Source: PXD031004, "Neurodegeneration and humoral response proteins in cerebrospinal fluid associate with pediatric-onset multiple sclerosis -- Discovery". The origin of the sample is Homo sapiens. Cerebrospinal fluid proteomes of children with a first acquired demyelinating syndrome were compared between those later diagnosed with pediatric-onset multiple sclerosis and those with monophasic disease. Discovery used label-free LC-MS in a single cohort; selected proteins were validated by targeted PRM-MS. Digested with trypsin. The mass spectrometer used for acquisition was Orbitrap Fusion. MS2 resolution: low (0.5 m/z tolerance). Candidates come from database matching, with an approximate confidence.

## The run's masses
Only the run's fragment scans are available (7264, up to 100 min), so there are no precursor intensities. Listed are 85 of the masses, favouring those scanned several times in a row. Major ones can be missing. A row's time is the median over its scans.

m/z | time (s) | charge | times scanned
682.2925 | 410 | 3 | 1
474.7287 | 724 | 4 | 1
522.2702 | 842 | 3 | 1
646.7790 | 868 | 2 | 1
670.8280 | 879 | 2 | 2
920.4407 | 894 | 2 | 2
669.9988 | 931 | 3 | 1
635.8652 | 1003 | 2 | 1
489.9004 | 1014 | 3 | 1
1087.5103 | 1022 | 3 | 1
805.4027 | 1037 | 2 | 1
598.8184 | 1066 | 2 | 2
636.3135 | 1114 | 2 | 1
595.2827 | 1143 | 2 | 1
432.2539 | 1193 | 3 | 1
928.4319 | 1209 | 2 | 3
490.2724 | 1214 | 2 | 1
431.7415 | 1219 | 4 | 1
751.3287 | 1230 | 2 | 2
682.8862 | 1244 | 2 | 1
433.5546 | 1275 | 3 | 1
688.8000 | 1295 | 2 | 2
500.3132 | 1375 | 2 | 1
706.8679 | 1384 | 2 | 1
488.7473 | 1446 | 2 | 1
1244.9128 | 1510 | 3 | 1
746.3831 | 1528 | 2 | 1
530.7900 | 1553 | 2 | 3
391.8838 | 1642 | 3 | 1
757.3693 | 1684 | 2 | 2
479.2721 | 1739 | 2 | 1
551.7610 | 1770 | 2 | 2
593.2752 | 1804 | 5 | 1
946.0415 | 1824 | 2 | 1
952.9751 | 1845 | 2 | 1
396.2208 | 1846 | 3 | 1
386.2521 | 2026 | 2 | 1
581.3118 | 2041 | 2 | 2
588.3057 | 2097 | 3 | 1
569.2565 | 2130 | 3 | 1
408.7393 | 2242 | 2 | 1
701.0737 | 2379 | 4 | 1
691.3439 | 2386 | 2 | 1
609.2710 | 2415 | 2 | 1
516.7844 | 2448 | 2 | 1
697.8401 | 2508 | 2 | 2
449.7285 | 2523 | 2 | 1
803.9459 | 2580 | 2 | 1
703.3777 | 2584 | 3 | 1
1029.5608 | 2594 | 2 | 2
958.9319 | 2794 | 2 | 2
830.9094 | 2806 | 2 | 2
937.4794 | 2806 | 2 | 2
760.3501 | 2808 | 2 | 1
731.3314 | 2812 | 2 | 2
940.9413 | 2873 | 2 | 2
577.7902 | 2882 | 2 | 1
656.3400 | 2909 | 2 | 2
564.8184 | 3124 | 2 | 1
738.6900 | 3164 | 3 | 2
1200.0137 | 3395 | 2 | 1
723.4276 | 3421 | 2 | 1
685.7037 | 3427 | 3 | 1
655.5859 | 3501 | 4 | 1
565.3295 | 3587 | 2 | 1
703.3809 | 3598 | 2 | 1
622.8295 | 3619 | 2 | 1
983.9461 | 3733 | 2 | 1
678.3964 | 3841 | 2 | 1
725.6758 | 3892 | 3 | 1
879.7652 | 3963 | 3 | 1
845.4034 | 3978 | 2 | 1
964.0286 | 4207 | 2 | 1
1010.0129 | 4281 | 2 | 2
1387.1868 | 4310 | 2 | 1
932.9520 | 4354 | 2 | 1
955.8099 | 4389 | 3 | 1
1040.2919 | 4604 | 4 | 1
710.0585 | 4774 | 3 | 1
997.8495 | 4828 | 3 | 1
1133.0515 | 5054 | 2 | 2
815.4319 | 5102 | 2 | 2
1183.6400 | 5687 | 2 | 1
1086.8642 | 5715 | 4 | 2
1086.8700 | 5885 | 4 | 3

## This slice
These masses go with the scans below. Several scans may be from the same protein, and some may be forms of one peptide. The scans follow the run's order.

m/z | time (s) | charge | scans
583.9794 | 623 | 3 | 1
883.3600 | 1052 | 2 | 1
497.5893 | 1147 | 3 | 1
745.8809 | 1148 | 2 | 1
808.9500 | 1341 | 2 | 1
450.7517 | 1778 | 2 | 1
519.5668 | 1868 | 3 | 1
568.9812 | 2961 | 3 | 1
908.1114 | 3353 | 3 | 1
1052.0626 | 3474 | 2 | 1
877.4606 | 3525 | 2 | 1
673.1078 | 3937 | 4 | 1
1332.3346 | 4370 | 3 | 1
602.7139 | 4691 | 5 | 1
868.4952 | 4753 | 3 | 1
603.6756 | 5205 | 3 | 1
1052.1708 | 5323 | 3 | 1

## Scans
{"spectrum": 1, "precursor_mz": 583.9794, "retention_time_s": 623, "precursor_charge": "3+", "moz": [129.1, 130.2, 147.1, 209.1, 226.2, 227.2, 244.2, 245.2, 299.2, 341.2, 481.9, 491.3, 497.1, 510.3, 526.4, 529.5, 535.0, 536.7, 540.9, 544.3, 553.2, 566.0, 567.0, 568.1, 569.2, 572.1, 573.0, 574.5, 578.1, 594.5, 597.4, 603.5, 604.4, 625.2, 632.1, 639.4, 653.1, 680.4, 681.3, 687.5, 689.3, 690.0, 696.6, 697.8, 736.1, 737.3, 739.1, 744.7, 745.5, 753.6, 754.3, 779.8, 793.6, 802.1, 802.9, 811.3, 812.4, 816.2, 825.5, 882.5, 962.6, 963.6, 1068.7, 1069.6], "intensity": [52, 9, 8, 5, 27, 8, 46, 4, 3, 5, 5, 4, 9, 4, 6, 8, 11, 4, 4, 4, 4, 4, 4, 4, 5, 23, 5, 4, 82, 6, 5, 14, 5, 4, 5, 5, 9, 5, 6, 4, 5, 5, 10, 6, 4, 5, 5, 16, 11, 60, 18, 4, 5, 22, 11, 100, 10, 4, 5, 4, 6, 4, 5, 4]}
Assignments:
- y1-H2O, 129.1
- y1, 147.1
- y2-H2O or b2-H2O, 226.2
- y2 or b2, 244.2
- y5 2+, 299.2
- b5, 544.3
- y5, 597.4
- y9 2+, 603.5
- b10 2+, 625.2
- y10 2+, 653.1
- b6, 681.3
- b11 2+, 689.3
- y11 2+, 696.6
- b12-H2O 2+ or y12-H2O 2+, 744.7
- b13 2+ or y13-H2O 2+, 802.1
- y13 2+, 811.3
- y7, 882.5
- y8, 1068.7
Shortlist:
- KDNSVHWERPQKPK as its M+1 isotope: probable, 90%
- KTTLTSHVLSHGESPR: unlikely, 5%
The evidence is split between these peptides.
From: Alpha-2-macroglobulin (A2M, P01023)

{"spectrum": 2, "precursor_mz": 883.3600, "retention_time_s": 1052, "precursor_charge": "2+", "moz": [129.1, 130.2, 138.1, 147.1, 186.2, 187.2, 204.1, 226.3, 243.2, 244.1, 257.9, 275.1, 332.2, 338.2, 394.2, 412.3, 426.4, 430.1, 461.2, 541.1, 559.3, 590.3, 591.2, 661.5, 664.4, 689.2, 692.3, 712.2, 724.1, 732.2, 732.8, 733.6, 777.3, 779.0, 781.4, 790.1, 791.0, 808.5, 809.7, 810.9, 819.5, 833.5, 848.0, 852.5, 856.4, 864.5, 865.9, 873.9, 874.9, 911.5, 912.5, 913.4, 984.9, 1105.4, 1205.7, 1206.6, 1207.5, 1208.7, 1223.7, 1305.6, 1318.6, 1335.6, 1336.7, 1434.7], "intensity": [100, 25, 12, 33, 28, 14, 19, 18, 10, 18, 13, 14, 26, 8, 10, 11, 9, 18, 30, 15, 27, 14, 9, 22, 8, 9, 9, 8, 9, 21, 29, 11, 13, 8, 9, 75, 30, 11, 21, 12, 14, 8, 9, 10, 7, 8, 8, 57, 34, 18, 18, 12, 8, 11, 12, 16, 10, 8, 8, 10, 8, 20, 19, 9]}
Assignments:
- y1-H2O, 129.1
- y1, 147.1
- b2-NH3, 257.9
- y2 or b2, 275.1
- y3, 332.2
- y4, 461.2
- y6, 661.5
- a7, 724.1
- y7-NH3, 781.4
- precursor-H2O 2+, 873.9
- b10, 1105.4
- b12, 1305.6
Shortlist:
- C[Carbamidomethyl]NMSSDGSEHSLEGQK: probable, 85%
From: Receptor-type tyrosine-protein phosphatase zeta (PTPRZ1, P23471)

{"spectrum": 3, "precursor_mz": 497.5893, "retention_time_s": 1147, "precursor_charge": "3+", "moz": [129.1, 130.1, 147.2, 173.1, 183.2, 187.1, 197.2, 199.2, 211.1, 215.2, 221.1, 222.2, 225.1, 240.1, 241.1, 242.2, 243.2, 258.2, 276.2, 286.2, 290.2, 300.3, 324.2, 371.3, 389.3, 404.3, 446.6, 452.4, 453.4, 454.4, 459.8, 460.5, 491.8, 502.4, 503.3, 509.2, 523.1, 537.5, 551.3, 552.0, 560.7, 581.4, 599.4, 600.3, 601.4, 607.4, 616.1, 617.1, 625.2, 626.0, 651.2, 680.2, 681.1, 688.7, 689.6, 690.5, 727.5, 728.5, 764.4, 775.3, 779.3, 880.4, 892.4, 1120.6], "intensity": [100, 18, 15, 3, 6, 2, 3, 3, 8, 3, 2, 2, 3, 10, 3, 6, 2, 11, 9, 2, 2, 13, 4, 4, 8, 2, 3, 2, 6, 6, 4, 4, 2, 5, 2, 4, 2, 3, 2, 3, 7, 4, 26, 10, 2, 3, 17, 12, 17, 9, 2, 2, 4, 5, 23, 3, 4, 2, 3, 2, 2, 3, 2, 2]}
Assignments:
- y1-H2O, 129.1
- y1, 147.2
- b2-H2O, 240.1
- b2, 258.2
- y3, 389.3
- b4, 502.4
- b4 isotope, 503.3
- b10 2+, 616.1
- y6, 775.3
- y9, 1120.6
Shortlist:
- QEIMTLKEEQNK: confident, 99%
From: Centromere protein F (CENPF, P49454)

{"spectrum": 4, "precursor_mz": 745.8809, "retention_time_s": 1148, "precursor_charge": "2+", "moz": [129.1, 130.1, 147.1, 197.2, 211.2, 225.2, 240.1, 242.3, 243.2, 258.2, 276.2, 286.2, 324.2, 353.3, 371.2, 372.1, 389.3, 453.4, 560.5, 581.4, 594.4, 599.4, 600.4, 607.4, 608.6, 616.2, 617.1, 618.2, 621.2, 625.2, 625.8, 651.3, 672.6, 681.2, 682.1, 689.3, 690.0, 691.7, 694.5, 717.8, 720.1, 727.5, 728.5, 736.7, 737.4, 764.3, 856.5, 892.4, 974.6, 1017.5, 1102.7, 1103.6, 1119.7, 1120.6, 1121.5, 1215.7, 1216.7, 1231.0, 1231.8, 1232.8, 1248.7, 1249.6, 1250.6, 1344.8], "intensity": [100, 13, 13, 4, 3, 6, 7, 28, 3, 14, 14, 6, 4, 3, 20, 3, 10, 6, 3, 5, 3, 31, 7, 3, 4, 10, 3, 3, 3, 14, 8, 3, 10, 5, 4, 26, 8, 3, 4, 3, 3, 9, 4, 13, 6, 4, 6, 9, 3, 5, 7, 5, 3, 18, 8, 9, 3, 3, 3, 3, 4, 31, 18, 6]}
The same neutral mass as scan 3, at another charge and at about the same time. Shared peaks include that scan's b2, b10 2+, y1, y3 and y9.
Assignments:
- y1-H2O, 129.1
- y1, 147.1
- b2-H2O, 240.1
- b2, 258.2
- b3-H2O, 353.3
- b3, 371.2
- b3 isotope, 372.1
- y3, 389.3
- b10 2+, 616.2
- precursor-H2O 2+, 736.7
- y9, 1120.6
- y9 isotope, 1121.5
- y10-H2O, 1215.7
Shortlist:
- QEIMTLKEEQNK: likely, 80%
- LKDGEETTVEEIK: unlikely, 10%
The evidence is split between these peptides.
From: Centromere protein F (CENPF, P49454), if the peptide is right

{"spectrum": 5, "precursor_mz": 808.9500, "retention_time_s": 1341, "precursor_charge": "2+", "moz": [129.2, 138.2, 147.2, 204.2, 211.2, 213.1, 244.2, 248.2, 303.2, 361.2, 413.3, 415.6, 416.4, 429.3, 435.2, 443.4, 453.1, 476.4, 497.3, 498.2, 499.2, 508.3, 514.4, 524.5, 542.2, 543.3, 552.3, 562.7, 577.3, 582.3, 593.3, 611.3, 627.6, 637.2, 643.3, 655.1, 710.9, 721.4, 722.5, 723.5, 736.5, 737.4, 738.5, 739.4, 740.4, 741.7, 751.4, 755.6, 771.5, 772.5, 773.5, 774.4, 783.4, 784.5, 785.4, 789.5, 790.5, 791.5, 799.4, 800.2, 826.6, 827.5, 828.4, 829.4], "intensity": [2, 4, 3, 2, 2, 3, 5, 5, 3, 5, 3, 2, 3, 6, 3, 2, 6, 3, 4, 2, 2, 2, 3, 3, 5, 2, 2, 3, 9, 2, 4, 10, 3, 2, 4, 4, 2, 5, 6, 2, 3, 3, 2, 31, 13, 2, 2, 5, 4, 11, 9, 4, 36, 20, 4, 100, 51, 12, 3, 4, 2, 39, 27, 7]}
Assignments:
- y1, 147.2
- y6-H2O, 771.5
- y6-NH3, 772.5
- y6, 789.5
- y6 isotope, 790.5
Shortlist:
- MLAPTGAVSTRTRQK: probable, 90%
From: Alpha-N-acetylgalactosaminide alpha-2,6-sialyltransferase 1 (ST6GALNAC1, Q9NSC7)

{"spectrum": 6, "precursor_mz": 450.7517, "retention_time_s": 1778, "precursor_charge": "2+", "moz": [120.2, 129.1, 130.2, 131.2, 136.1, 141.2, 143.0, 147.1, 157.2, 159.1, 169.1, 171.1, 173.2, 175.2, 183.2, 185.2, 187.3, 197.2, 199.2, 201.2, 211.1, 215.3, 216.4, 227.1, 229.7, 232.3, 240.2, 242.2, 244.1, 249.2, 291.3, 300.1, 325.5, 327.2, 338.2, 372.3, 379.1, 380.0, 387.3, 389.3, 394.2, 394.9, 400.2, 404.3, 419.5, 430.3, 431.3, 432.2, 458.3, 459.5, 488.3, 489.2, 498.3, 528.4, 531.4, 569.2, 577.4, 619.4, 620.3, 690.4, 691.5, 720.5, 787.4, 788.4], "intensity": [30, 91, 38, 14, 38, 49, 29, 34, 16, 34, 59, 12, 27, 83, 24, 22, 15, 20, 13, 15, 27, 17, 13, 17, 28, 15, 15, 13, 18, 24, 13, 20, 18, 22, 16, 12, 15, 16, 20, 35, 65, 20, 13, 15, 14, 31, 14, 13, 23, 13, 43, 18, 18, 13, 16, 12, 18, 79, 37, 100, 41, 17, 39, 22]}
Assignments:
- y1-H2O, 157.2
- y1, 175.2
- a2, 183.2
- b2, 211.1
- y3-NH3, 372.3
- y3, 389.3
- y7 2+, 394.2
- y4, 488.3
- y4 isotope, 489.2
- y5, 619.4
- y5 isotope, 620.3
- y6, 690.4
- y6 isotope, 691.5
- y7, 787.4
- y7 isotope, 788.4
Shortlist:
- IPAMVVDR: confident, 99%
From: Growth/differentiation factor 8 (MSTN, O14793)

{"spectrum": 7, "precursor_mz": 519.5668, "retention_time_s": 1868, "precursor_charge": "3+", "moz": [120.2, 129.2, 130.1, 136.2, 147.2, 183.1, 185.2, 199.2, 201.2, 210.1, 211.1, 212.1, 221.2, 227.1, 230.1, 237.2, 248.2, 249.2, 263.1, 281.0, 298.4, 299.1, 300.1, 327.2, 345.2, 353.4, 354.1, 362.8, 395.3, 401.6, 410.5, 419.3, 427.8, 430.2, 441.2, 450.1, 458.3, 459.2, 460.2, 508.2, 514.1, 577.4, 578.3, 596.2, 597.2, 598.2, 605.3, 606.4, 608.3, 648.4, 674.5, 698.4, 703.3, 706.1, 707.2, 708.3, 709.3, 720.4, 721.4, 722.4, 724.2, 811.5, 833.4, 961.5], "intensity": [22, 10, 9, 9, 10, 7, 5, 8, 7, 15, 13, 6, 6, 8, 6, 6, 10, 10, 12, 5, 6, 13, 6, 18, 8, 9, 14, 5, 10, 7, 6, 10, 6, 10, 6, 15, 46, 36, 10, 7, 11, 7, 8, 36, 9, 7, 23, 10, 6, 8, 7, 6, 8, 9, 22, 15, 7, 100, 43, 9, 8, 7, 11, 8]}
Assignments:
- y1-H2O, 129.2
- y1, 147.2
- y5 2+, 298.4
- y6 2+, 362.8
- y7 2+, 419.3
- y5-NH3, 578.3
- b5, 605.3
- b5 isotope, 606.4
- b6-NH3, 703.3
- b12 2+, 706.1
- b6, 720.4
- b6 isotope, 721.4
- b7, 833.4
Shortlist:
- LSEM[Oxidation]QDLEETM[Oxidation]AK: confident, 99%
From: Centrosomal protein of 135 kDa (CEP135, Q66GS9)

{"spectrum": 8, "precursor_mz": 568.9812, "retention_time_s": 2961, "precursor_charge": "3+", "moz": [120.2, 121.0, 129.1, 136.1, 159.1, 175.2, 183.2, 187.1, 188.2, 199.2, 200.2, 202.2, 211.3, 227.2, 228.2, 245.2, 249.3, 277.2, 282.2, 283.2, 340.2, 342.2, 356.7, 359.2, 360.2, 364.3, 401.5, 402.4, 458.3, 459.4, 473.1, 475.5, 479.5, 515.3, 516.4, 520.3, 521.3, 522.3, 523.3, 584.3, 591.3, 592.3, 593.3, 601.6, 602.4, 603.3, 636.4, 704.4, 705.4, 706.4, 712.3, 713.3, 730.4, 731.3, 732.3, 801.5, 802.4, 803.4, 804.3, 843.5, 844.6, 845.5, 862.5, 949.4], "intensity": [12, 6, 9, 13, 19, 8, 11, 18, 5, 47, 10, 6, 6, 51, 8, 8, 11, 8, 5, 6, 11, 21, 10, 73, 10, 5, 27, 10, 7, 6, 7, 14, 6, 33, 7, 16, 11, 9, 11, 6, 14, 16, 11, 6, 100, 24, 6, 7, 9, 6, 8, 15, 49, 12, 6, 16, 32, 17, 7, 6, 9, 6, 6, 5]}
Assignments:
- immonium Y, 136.1
- y1, 175.2
- a2, 199.2
- b2, 227.2
- y2-NH3, 245.2
- b3, 340.2
- y3-NH3, 342.2
- y3, 359.2
- y3 isotope, 360.2
- y4, 458.3
- y5, 515.3
- y5 isotope, 516.4
- y6-H2O, 584.3
- y6, 602.4
- y6 isotope, 603.3
- y7-H2O, 712.3
- y7, 730.4
- y7 isotope, 731.3
- y8, 843.5
- b8, 862.5
Shortlist:
- LLIYSASNLQSGVPSR: confident, 99%
From: Probable non-functional immunoglobulinn kappa variable 1-37 (IGKV1-37, A0A075B6S9)

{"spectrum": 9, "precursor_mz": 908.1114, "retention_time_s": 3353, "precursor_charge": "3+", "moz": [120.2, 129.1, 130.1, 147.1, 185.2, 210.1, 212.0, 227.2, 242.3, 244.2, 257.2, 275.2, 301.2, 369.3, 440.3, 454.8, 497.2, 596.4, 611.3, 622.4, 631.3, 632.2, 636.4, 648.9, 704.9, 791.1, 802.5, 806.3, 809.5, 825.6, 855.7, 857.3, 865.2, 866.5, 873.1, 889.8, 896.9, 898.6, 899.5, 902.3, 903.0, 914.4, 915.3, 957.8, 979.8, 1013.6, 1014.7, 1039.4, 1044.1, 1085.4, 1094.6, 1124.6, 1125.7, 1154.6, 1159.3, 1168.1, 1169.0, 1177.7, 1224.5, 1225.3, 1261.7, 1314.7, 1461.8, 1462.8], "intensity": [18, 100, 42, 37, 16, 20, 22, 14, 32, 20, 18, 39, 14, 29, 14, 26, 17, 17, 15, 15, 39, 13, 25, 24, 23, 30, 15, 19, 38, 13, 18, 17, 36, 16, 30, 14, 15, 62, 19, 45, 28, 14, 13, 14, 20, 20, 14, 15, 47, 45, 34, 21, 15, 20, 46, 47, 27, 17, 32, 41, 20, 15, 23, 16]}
Assignments:
- immonium F, 120.2
- y1-H2O, 129.1
- y1, 147.1
- b2, 244.2
- y2-H2O, 257.2
- y2, 275.2
- y14-H2O 2+, 825.6
- a7, 914.4
- b18-H2O 2+, 1085.4
- b18 2+, 1094.6
- b19-H2O 2+, 1159.3
- b19 2+, 1168.1
- b20 2+, 1224.5
Shortlist:
- ENEFYMQLLQQALPPEQQM[Oxidation]LQK: possible, 45%
- ENEFYM[Oxidation]QLLQQALPPEQQMLQK: unlikely, 10%
The site of the modification is ambiguous.
From: Macoilin (MACO1, Q8N5G2), if the peptide is right

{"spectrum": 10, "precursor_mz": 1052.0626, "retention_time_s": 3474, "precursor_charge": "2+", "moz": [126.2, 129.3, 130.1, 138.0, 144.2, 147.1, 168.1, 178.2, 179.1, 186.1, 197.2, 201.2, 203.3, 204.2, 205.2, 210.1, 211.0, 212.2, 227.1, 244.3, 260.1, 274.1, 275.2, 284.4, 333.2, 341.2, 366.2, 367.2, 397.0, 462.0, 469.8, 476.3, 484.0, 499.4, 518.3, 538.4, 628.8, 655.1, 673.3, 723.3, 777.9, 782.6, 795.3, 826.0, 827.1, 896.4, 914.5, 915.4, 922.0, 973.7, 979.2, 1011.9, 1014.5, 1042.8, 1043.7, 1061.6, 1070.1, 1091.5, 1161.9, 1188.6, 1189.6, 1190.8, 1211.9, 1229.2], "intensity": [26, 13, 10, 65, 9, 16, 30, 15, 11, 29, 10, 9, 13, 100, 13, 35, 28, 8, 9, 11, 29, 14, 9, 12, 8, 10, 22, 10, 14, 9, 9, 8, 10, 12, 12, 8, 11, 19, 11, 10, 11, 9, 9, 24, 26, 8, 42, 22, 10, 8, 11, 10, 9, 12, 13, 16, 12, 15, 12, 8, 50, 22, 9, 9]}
Assignments:
- y1, 147.1
- y3, 341.2
- b9-H2O or y8-H2O, 896.4
- y8 or b9, 914.5
- b18 2+, 979.2
- a10, 1014.5
- y9, 1061.6
- y10, 1189.6
- y10 isotope, 1190.8
Shortlist:
- LPPSPNNPPKFPNPHQPPK: probable, 90%
From: Mucin-7 (MUC7, Q8TAX7)

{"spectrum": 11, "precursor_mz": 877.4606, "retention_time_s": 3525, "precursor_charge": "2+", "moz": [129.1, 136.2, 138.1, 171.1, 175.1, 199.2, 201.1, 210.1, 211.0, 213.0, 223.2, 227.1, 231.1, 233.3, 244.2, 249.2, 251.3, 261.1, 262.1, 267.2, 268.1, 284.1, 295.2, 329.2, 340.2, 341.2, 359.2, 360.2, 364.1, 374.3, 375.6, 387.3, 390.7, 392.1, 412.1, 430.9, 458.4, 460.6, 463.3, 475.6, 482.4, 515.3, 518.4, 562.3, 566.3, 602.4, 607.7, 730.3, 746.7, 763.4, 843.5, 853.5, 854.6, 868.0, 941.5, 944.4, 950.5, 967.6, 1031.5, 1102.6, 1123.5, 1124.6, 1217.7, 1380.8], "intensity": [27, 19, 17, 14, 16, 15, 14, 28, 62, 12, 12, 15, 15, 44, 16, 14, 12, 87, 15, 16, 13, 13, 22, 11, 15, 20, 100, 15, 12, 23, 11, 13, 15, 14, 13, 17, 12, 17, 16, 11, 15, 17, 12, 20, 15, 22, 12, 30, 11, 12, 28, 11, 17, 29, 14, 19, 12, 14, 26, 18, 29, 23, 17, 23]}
Assignments:
- immonium Y, 136.2
- y1, 175.1
- a2, 199.2
- b2, 227.1
- y2-H2O, 244.2
- y3, 359.2
- y3 isotope, 360.2
- b3, 374.3
- y4, 458.4
- y5, 515.3
- y6, 602.4
- y12, 1217.7
- y13, 1380.8
Shortlist:
- LLM[Oxidation]YKASSLESGVPSR: confident, 99%
From: Immunoglobulin kappa light chain (P0DOX7)

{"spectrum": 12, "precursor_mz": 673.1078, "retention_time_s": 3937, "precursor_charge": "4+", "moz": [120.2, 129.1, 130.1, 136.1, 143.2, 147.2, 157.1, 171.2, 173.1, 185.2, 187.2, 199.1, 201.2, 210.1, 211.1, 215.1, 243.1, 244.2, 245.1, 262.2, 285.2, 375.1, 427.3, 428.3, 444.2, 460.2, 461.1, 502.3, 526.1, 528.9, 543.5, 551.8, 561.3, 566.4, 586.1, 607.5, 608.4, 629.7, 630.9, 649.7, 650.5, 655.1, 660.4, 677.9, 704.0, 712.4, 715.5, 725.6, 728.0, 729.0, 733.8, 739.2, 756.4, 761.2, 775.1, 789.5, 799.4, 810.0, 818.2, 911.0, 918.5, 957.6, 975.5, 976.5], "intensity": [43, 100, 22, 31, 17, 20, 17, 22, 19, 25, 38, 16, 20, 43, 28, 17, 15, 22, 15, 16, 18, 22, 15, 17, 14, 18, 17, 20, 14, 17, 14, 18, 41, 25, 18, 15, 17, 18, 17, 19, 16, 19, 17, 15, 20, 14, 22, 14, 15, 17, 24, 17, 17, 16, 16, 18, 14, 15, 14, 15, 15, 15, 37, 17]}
Assignments:
- a2 or y1-H2O, 129.1
- y1, 147.2
- b2, 157.1
- y2-H2O, 244.2
- y2, 262.2
- b3, 285.2
- y3, 375.1
- y5, 561.3
- b14-H2O 2+, 728.0
- y7, 789.5
- y8 or b9, 918.5
- y9, 975.5
- y9 isotope, 976.5
Shortlist:
- GVQIQAHPSQLVLTLEGEDLGELDK: probable, 90%
From: Calsyntenin-1 (CLSTN1, O94985)

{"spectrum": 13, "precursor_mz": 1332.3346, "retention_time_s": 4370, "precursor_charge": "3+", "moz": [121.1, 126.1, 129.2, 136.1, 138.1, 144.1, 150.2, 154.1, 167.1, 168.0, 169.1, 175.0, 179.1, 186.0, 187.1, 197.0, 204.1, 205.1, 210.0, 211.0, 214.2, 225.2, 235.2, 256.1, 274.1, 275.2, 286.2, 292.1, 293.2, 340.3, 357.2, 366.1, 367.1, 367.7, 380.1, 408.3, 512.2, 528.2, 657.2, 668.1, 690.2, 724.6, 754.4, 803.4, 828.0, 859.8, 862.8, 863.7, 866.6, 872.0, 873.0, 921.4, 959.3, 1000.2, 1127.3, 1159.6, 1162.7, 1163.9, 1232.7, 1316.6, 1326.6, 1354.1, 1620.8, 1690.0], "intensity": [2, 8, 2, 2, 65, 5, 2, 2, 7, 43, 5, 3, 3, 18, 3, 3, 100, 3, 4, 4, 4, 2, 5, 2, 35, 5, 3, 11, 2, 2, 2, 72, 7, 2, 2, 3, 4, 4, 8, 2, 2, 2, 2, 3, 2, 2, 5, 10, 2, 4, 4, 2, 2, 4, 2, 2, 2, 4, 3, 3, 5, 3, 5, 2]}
Assignments:
- immonium Y, 136.1
- y2 2+, 138.1
- y1, 175.0
- y2, 274.1
- b3, 286.2
- y19 2+, 1163.9
- b13-H2O, 1326.6
- y29 2+, 1690.0
Shortlist:
- IGDC[Carbamidomethyl]AVFLSAGRPNLPYIGRIQSMWESWGNNMVVR as its M+1 isotope: unlikely, 35%
- C[Carbamidomethyl]PPC[Carbamidomethyl]TPERLAAC[Carbamidomethyl]GPPPVAPPAAVAAVAGGARMPC[Carbamidomethyl]AELVR: unlikely, 5%
The evidence is split between these peptides.
From: Trinucleotide repeat-containing gene 18 protein (TNRC18, O15417), if the peptide is right

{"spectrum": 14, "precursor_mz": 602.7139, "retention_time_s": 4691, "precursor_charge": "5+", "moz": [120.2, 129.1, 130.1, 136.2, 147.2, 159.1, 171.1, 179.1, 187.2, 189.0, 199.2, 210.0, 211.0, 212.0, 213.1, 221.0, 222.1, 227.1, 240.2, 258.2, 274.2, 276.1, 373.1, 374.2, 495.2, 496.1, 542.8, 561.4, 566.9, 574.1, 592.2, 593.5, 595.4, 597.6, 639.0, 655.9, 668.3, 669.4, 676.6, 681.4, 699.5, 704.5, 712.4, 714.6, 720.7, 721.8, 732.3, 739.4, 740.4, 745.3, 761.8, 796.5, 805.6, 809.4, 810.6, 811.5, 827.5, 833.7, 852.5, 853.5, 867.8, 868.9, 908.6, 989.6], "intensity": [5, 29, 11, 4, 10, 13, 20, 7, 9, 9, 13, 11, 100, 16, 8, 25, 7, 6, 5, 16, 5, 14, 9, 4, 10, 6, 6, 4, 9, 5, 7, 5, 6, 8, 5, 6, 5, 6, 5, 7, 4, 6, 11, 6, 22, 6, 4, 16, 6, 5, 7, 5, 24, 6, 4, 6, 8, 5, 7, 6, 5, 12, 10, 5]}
Assignments:
- immonium F, 120.2
- y1-H2O, 129.1
- y1, 147.2
- immonium W, 159.1
- b2-H2O, 171.1
- b2, 189.0
- y2-H2O, 258.2
- y2, 276.1
- y3-H2O, 373.1
- y8 2+, 495.2
- b5, 561.4
- y5, 592.2
- y6, 739.4
- y6 isotope, 740.4
- y7, 852.5
- y23 3+, 908.6
- y8, 989.6
Shortlist:
- MGVSWIRQPPGKALEWLAHIFSNDEK: probable, 90%
From: Immunoglobulin heavy variable 2-26 (IGHV2-26, A0A0B4J1V2)

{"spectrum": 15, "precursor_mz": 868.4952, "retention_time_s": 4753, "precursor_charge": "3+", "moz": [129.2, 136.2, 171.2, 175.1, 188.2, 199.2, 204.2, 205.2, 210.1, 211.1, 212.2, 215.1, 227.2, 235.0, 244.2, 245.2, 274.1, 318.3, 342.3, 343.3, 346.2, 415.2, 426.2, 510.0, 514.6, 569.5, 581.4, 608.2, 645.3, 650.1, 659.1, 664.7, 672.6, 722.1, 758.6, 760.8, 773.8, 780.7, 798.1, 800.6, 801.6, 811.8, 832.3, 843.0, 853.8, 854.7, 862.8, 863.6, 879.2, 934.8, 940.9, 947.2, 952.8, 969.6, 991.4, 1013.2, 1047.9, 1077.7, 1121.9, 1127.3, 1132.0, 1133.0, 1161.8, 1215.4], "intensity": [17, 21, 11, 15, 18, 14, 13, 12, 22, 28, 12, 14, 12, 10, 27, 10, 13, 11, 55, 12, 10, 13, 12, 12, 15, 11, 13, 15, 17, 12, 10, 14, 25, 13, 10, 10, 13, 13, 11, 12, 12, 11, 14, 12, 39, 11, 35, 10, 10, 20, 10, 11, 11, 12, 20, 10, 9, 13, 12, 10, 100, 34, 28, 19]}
Assignments:
- y1, 175.1
- y2-NH3, 215.1
- b3, 342.3
- y3-NH3, 346.2
- y10 2+, 581.4
- b10 2+, 608.2
- b11 2+, 672.6
- b12 2+, 722.1
- y13 2+, 773.8
- precursor-H2O 3+, 862.8
- b16 2+, 934.8
- b17 2+, 991.4
- b18 2+, 1047.9
- y19 2+, 1132.0
- y10, 1161.8
- b21 2+, 1215.4
Shortlist:
- ANRPFLVFIREVPLNTIIFMGR: confident, 99%
From: Antithrombin-III (SERPINC1, P01008)

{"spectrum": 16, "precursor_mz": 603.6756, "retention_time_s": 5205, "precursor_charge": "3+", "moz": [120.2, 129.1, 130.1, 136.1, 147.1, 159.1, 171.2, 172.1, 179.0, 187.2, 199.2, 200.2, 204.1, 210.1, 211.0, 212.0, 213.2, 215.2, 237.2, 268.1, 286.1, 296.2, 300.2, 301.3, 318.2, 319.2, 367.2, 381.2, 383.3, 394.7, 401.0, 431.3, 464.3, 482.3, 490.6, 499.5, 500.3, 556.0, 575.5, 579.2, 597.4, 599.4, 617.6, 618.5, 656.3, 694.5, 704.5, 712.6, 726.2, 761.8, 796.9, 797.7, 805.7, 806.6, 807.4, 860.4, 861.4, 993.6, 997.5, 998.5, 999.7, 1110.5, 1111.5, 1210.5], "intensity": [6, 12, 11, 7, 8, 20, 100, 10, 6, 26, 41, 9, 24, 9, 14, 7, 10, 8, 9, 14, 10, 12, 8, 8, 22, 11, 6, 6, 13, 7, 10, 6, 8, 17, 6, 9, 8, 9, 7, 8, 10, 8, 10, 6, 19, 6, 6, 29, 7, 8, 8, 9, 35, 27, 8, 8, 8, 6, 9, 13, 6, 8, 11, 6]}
Assignments:
- y1-H2O, 129.1
- y1, 147.1
- immonium W, 159.1
- a2, 171.2
- y2-NH3, 187.2
- b2, 199.2
- y2, 204.1
- b3-H2O, 268.1
- b3, 286.1
- y3, 318.2
- y4, 431.3
- y8 2+, 499.5
- y9 2+, 556.0
- y11 2+, 656.3
- y12 2+, 712.6
- y14 2+, 805.7
- y7, 860.4
- y8, 997.5
- y9, 1110.5
Shortlist:
- VVSVLTVLHQDWLNGK as its M+1 isotope: probable, 90%
- MRPWKDPPSDLLLLK: unlikely, 5%
The evidence is split between these peptides.
From: Immunoglobulin gamma-1 heavy chain (P0DOX5) (or a close relative)

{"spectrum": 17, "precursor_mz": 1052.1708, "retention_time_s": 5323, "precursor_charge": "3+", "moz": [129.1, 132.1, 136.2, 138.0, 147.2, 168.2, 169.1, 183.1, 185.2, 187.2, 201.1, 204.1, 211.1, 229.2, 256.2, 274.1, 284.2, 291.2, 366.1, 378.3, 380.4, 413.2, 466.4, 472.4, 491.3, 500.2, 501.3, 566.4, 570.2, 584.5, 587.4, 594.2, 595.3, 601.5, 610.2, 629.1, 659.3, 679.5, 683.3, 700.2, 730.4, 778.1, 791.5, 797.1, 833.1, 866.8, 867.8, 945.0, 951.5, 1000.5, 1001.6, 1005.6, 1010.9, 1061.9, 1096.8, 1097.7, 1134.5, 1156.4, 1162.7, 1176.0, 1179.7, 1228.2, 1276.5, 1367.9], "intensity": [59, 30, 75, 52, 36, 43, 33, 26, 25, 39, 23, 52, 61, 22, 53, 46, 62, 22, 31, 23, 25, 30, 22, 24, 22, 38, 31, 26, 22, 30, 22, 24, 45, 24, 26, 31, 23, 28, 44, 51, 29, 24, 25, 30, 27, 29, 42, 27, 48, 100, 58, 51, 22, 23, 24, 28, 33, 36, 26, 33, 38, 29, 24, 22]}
Assignments:
- y1-H2O, 129.1
- immonium Y, 136.2
- y1, 147.2
- b4 2+, 201.1
- y2, 204.1
- y3, 291.2
- y4, 378.3
- y5, 491.3
- b5, 500.2
- b6, 629.1
- b7-NH3, 683.3
- b7, 700.2
- y10, 1000.5
- y10 isotope, 1001.6
- b11, 1156.4
- y21 2+, 1179.7
- y22 2+, 1228.2
- b23 2+ or y12, 1276.5
Shortlist:
- NGDNVEAPPVYDSYEVEYLPIEGLLSSGK: probable, 90%
From: Seizure protein 6 homolog (SEZ6, Q53EL9)

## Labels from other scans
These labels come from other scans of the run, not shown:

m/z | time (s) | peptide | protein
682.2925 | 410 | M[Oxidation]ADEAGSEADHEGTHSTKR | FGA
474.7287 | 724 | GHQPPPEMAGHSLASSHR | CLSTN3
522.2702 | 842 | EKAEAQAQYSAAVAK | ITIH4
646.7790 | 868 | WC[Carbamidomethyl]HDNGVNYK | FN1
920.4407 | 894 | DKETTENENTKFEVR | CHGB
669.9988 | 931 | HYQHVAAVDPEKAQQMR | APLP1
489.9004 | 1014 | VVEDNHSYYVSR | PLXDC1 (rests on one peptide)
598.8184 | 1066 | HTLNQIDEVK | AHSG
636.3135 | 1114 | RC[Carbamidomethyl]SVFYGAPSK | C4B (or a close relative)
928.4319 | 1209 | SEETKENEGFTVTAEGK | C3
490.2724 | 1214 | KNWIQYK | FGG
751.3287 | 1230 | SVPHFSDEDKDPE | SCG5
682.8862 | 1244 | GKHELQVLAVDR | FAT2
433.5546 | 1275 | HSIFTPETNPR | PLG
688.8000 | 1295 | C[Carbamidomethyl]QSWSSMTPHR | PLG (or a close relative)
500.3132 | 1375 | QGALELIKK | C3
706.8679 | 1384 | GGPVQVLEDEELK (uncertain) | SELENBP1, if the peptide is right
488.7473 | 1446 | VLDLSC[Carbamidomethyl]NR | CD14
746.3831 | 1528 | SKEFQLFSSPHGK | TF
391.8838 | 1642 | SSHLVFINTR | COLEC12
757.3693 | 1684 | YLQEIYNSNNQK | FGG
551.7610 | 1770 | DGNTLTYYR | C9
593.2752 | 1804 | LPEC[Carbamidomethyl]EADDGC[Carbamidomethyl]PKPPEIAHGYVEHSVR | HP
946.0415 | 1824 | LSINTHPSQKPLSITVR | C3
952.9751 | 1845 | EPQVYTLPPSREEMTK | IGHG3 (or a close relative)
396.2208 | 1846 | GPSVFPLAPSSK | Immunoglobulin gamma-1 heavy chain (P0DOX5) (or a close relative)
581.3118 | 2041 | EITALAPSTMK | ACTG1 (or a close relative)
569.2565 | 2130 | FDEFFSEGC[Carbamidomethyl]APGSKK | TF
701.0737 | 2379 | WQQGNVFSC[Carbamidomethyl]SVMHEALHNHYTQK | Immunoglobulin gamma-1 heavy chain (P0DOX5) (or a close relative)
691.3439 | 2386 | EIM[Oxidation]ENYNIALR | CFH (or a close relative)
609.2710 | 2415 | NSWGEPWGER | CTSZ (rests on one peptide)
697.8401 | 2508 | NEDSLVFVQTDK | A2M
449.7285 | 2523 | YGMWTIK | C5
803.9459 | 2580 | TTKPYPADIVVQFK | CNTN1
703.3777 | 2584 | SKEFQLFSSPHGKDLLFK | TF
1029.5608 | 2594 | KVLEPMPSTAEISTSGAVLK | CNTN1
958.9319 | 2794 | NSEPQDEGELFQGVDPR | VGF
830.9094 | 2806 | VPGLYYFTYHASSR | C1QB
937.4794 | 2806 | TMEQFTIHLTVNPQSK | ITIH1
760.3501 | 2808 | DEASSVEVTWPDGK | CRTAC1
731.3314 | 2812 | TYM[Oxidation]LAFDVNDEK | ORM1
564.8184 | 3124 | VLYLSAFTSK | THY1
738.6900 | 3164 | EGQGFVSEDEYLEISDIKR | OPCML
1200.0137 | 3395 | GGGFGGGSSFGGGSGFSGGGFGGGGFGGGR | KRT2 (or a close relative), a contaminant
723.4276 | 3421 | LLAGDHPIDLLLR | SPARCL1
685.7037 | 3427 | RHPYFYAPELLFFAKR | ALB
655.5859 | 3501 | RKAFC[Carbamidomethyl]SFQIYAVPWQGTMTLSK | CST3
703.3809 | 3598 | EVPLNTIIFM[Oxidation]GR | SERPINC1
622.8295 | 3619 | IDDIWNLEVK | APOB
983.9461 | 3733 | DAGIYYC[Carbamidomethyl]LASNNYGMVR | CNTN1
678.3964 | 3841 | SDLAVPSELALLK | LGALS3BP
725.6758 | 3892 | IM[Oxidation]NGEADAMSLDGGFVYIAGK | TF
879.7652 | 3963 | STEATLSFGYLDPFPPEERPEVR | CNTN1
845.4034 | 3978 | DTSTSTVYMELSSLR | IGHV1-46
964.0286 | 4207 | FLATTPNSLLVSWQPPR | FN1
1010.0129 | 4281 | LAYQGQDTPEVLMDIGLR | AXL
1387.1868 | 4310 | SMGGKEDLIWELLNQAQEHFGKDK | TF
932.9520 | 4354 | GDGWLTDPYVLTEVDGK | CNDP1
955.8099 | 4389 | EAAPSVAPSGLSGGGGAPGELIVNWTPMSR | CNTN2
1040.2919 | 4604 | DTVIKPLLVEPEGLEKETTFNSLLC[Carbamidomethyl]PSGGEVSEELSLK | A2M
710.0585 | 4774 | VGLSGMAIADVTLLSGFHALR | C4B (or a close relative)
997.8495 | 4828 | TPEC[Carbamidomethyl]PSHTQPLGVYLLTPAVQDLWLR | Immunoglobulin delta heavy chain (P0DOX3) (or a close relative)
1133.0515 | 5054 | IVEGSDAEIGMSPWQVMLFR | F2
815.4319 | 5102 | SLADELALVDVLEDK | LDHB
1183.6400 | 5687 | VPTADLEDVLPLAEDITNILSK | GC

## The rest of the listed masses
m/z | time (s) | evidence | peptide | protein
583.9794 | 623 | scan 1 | KDNSVHWERPQKPK as its M+1 isotope | A2M
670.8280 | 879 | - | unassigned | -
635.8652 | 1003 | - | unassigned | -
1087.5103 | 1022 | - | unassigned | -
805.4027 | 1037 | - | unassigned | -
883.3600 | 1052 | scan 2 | C[Carbamidomethyl]NMSSDGSEHSLEGQK | PTPRZ1
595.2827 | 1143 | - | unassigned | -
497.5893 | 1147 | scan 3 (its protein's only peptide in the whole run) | QEIMTLKEEQNK | CENPF (rests on one peptide)
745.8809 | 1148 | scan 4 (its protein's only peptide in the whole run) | QEIMTLKEEQNK (uncertain) | CENPF, if the peptide is right (rests on one peptide)
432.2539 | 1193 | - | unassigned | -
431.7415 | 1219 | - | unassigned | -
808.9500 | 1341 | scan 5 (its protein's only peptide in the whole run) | MLAPTGAVSTRTRQK | ST6GALNAC1 (rests on one peptide)
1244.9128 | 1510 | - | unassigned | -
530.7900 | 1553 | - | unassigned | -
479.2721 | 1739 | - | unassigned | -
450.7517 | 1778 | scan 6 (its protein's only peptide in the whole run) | IPAMVVDR | MSTN (rests on one peptide)
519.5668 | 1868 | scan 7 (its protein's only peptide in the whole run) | LSEM[Oxidation]QDLEETM[Oxidation]AK | CEP135 (rests on one peptide)
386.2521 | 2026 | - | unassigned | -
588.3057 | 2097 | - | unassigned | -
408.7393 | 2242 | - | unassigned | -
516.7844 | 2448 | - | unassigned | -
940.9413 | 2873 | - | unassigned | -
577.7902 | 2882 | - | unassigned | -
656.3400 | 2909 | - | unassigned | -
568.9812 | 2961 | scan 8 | LLIYSASNLQSGVPSR | IGKV1-37
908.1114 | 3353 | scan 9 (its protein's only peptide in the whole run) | ENEFYMQLLQQALPPEQQM[Oxidation]LQK (only a guess) | MACO1, if the peptide is right (rests on one peptide)
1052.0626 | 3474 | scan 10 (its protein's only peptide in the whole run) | LPPSPNNPPKFPNPHQPPK | MUC7 (rests on one peptide)
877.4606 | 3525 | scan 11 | LLM[Oxidation]YKASSLESGVPSR | Immunoglobulin kappa light chain (P0DOX7)
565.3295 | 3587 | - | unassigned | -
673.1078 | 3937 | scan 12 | GVQIQAHPSQLVLTLEGEDLGELDK | CLSTN1
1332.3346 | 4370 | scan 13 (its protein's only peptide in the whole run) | IGDC[Carbamidomethyl]AVFLSAGRPNLPYIGRIQSMWESWGNNMVVR as its M+1 isotope (only a guess) | TNRC18, if the peptide is right (rests on one peptide)
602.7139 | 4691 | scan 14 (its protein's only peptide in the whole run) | MGVSWIRQPPGKALEWLAHIFSNDEK | IGHV2-26 (rests on one peptide)
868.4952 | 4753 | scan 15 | ANRPFLVFIREVPLNTIIFMGR | SERPINC1
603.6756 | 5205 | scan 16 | VVSVLTVLHQDWLNGK as its M+1 isotope | Immunoglobulin gamma-1 heavy chain (P0DOX5) (or a close relative)
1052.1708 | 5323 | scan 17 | NGDNVEAPPVYDSYEVEYLPIEGLLSSGK | SEZ6
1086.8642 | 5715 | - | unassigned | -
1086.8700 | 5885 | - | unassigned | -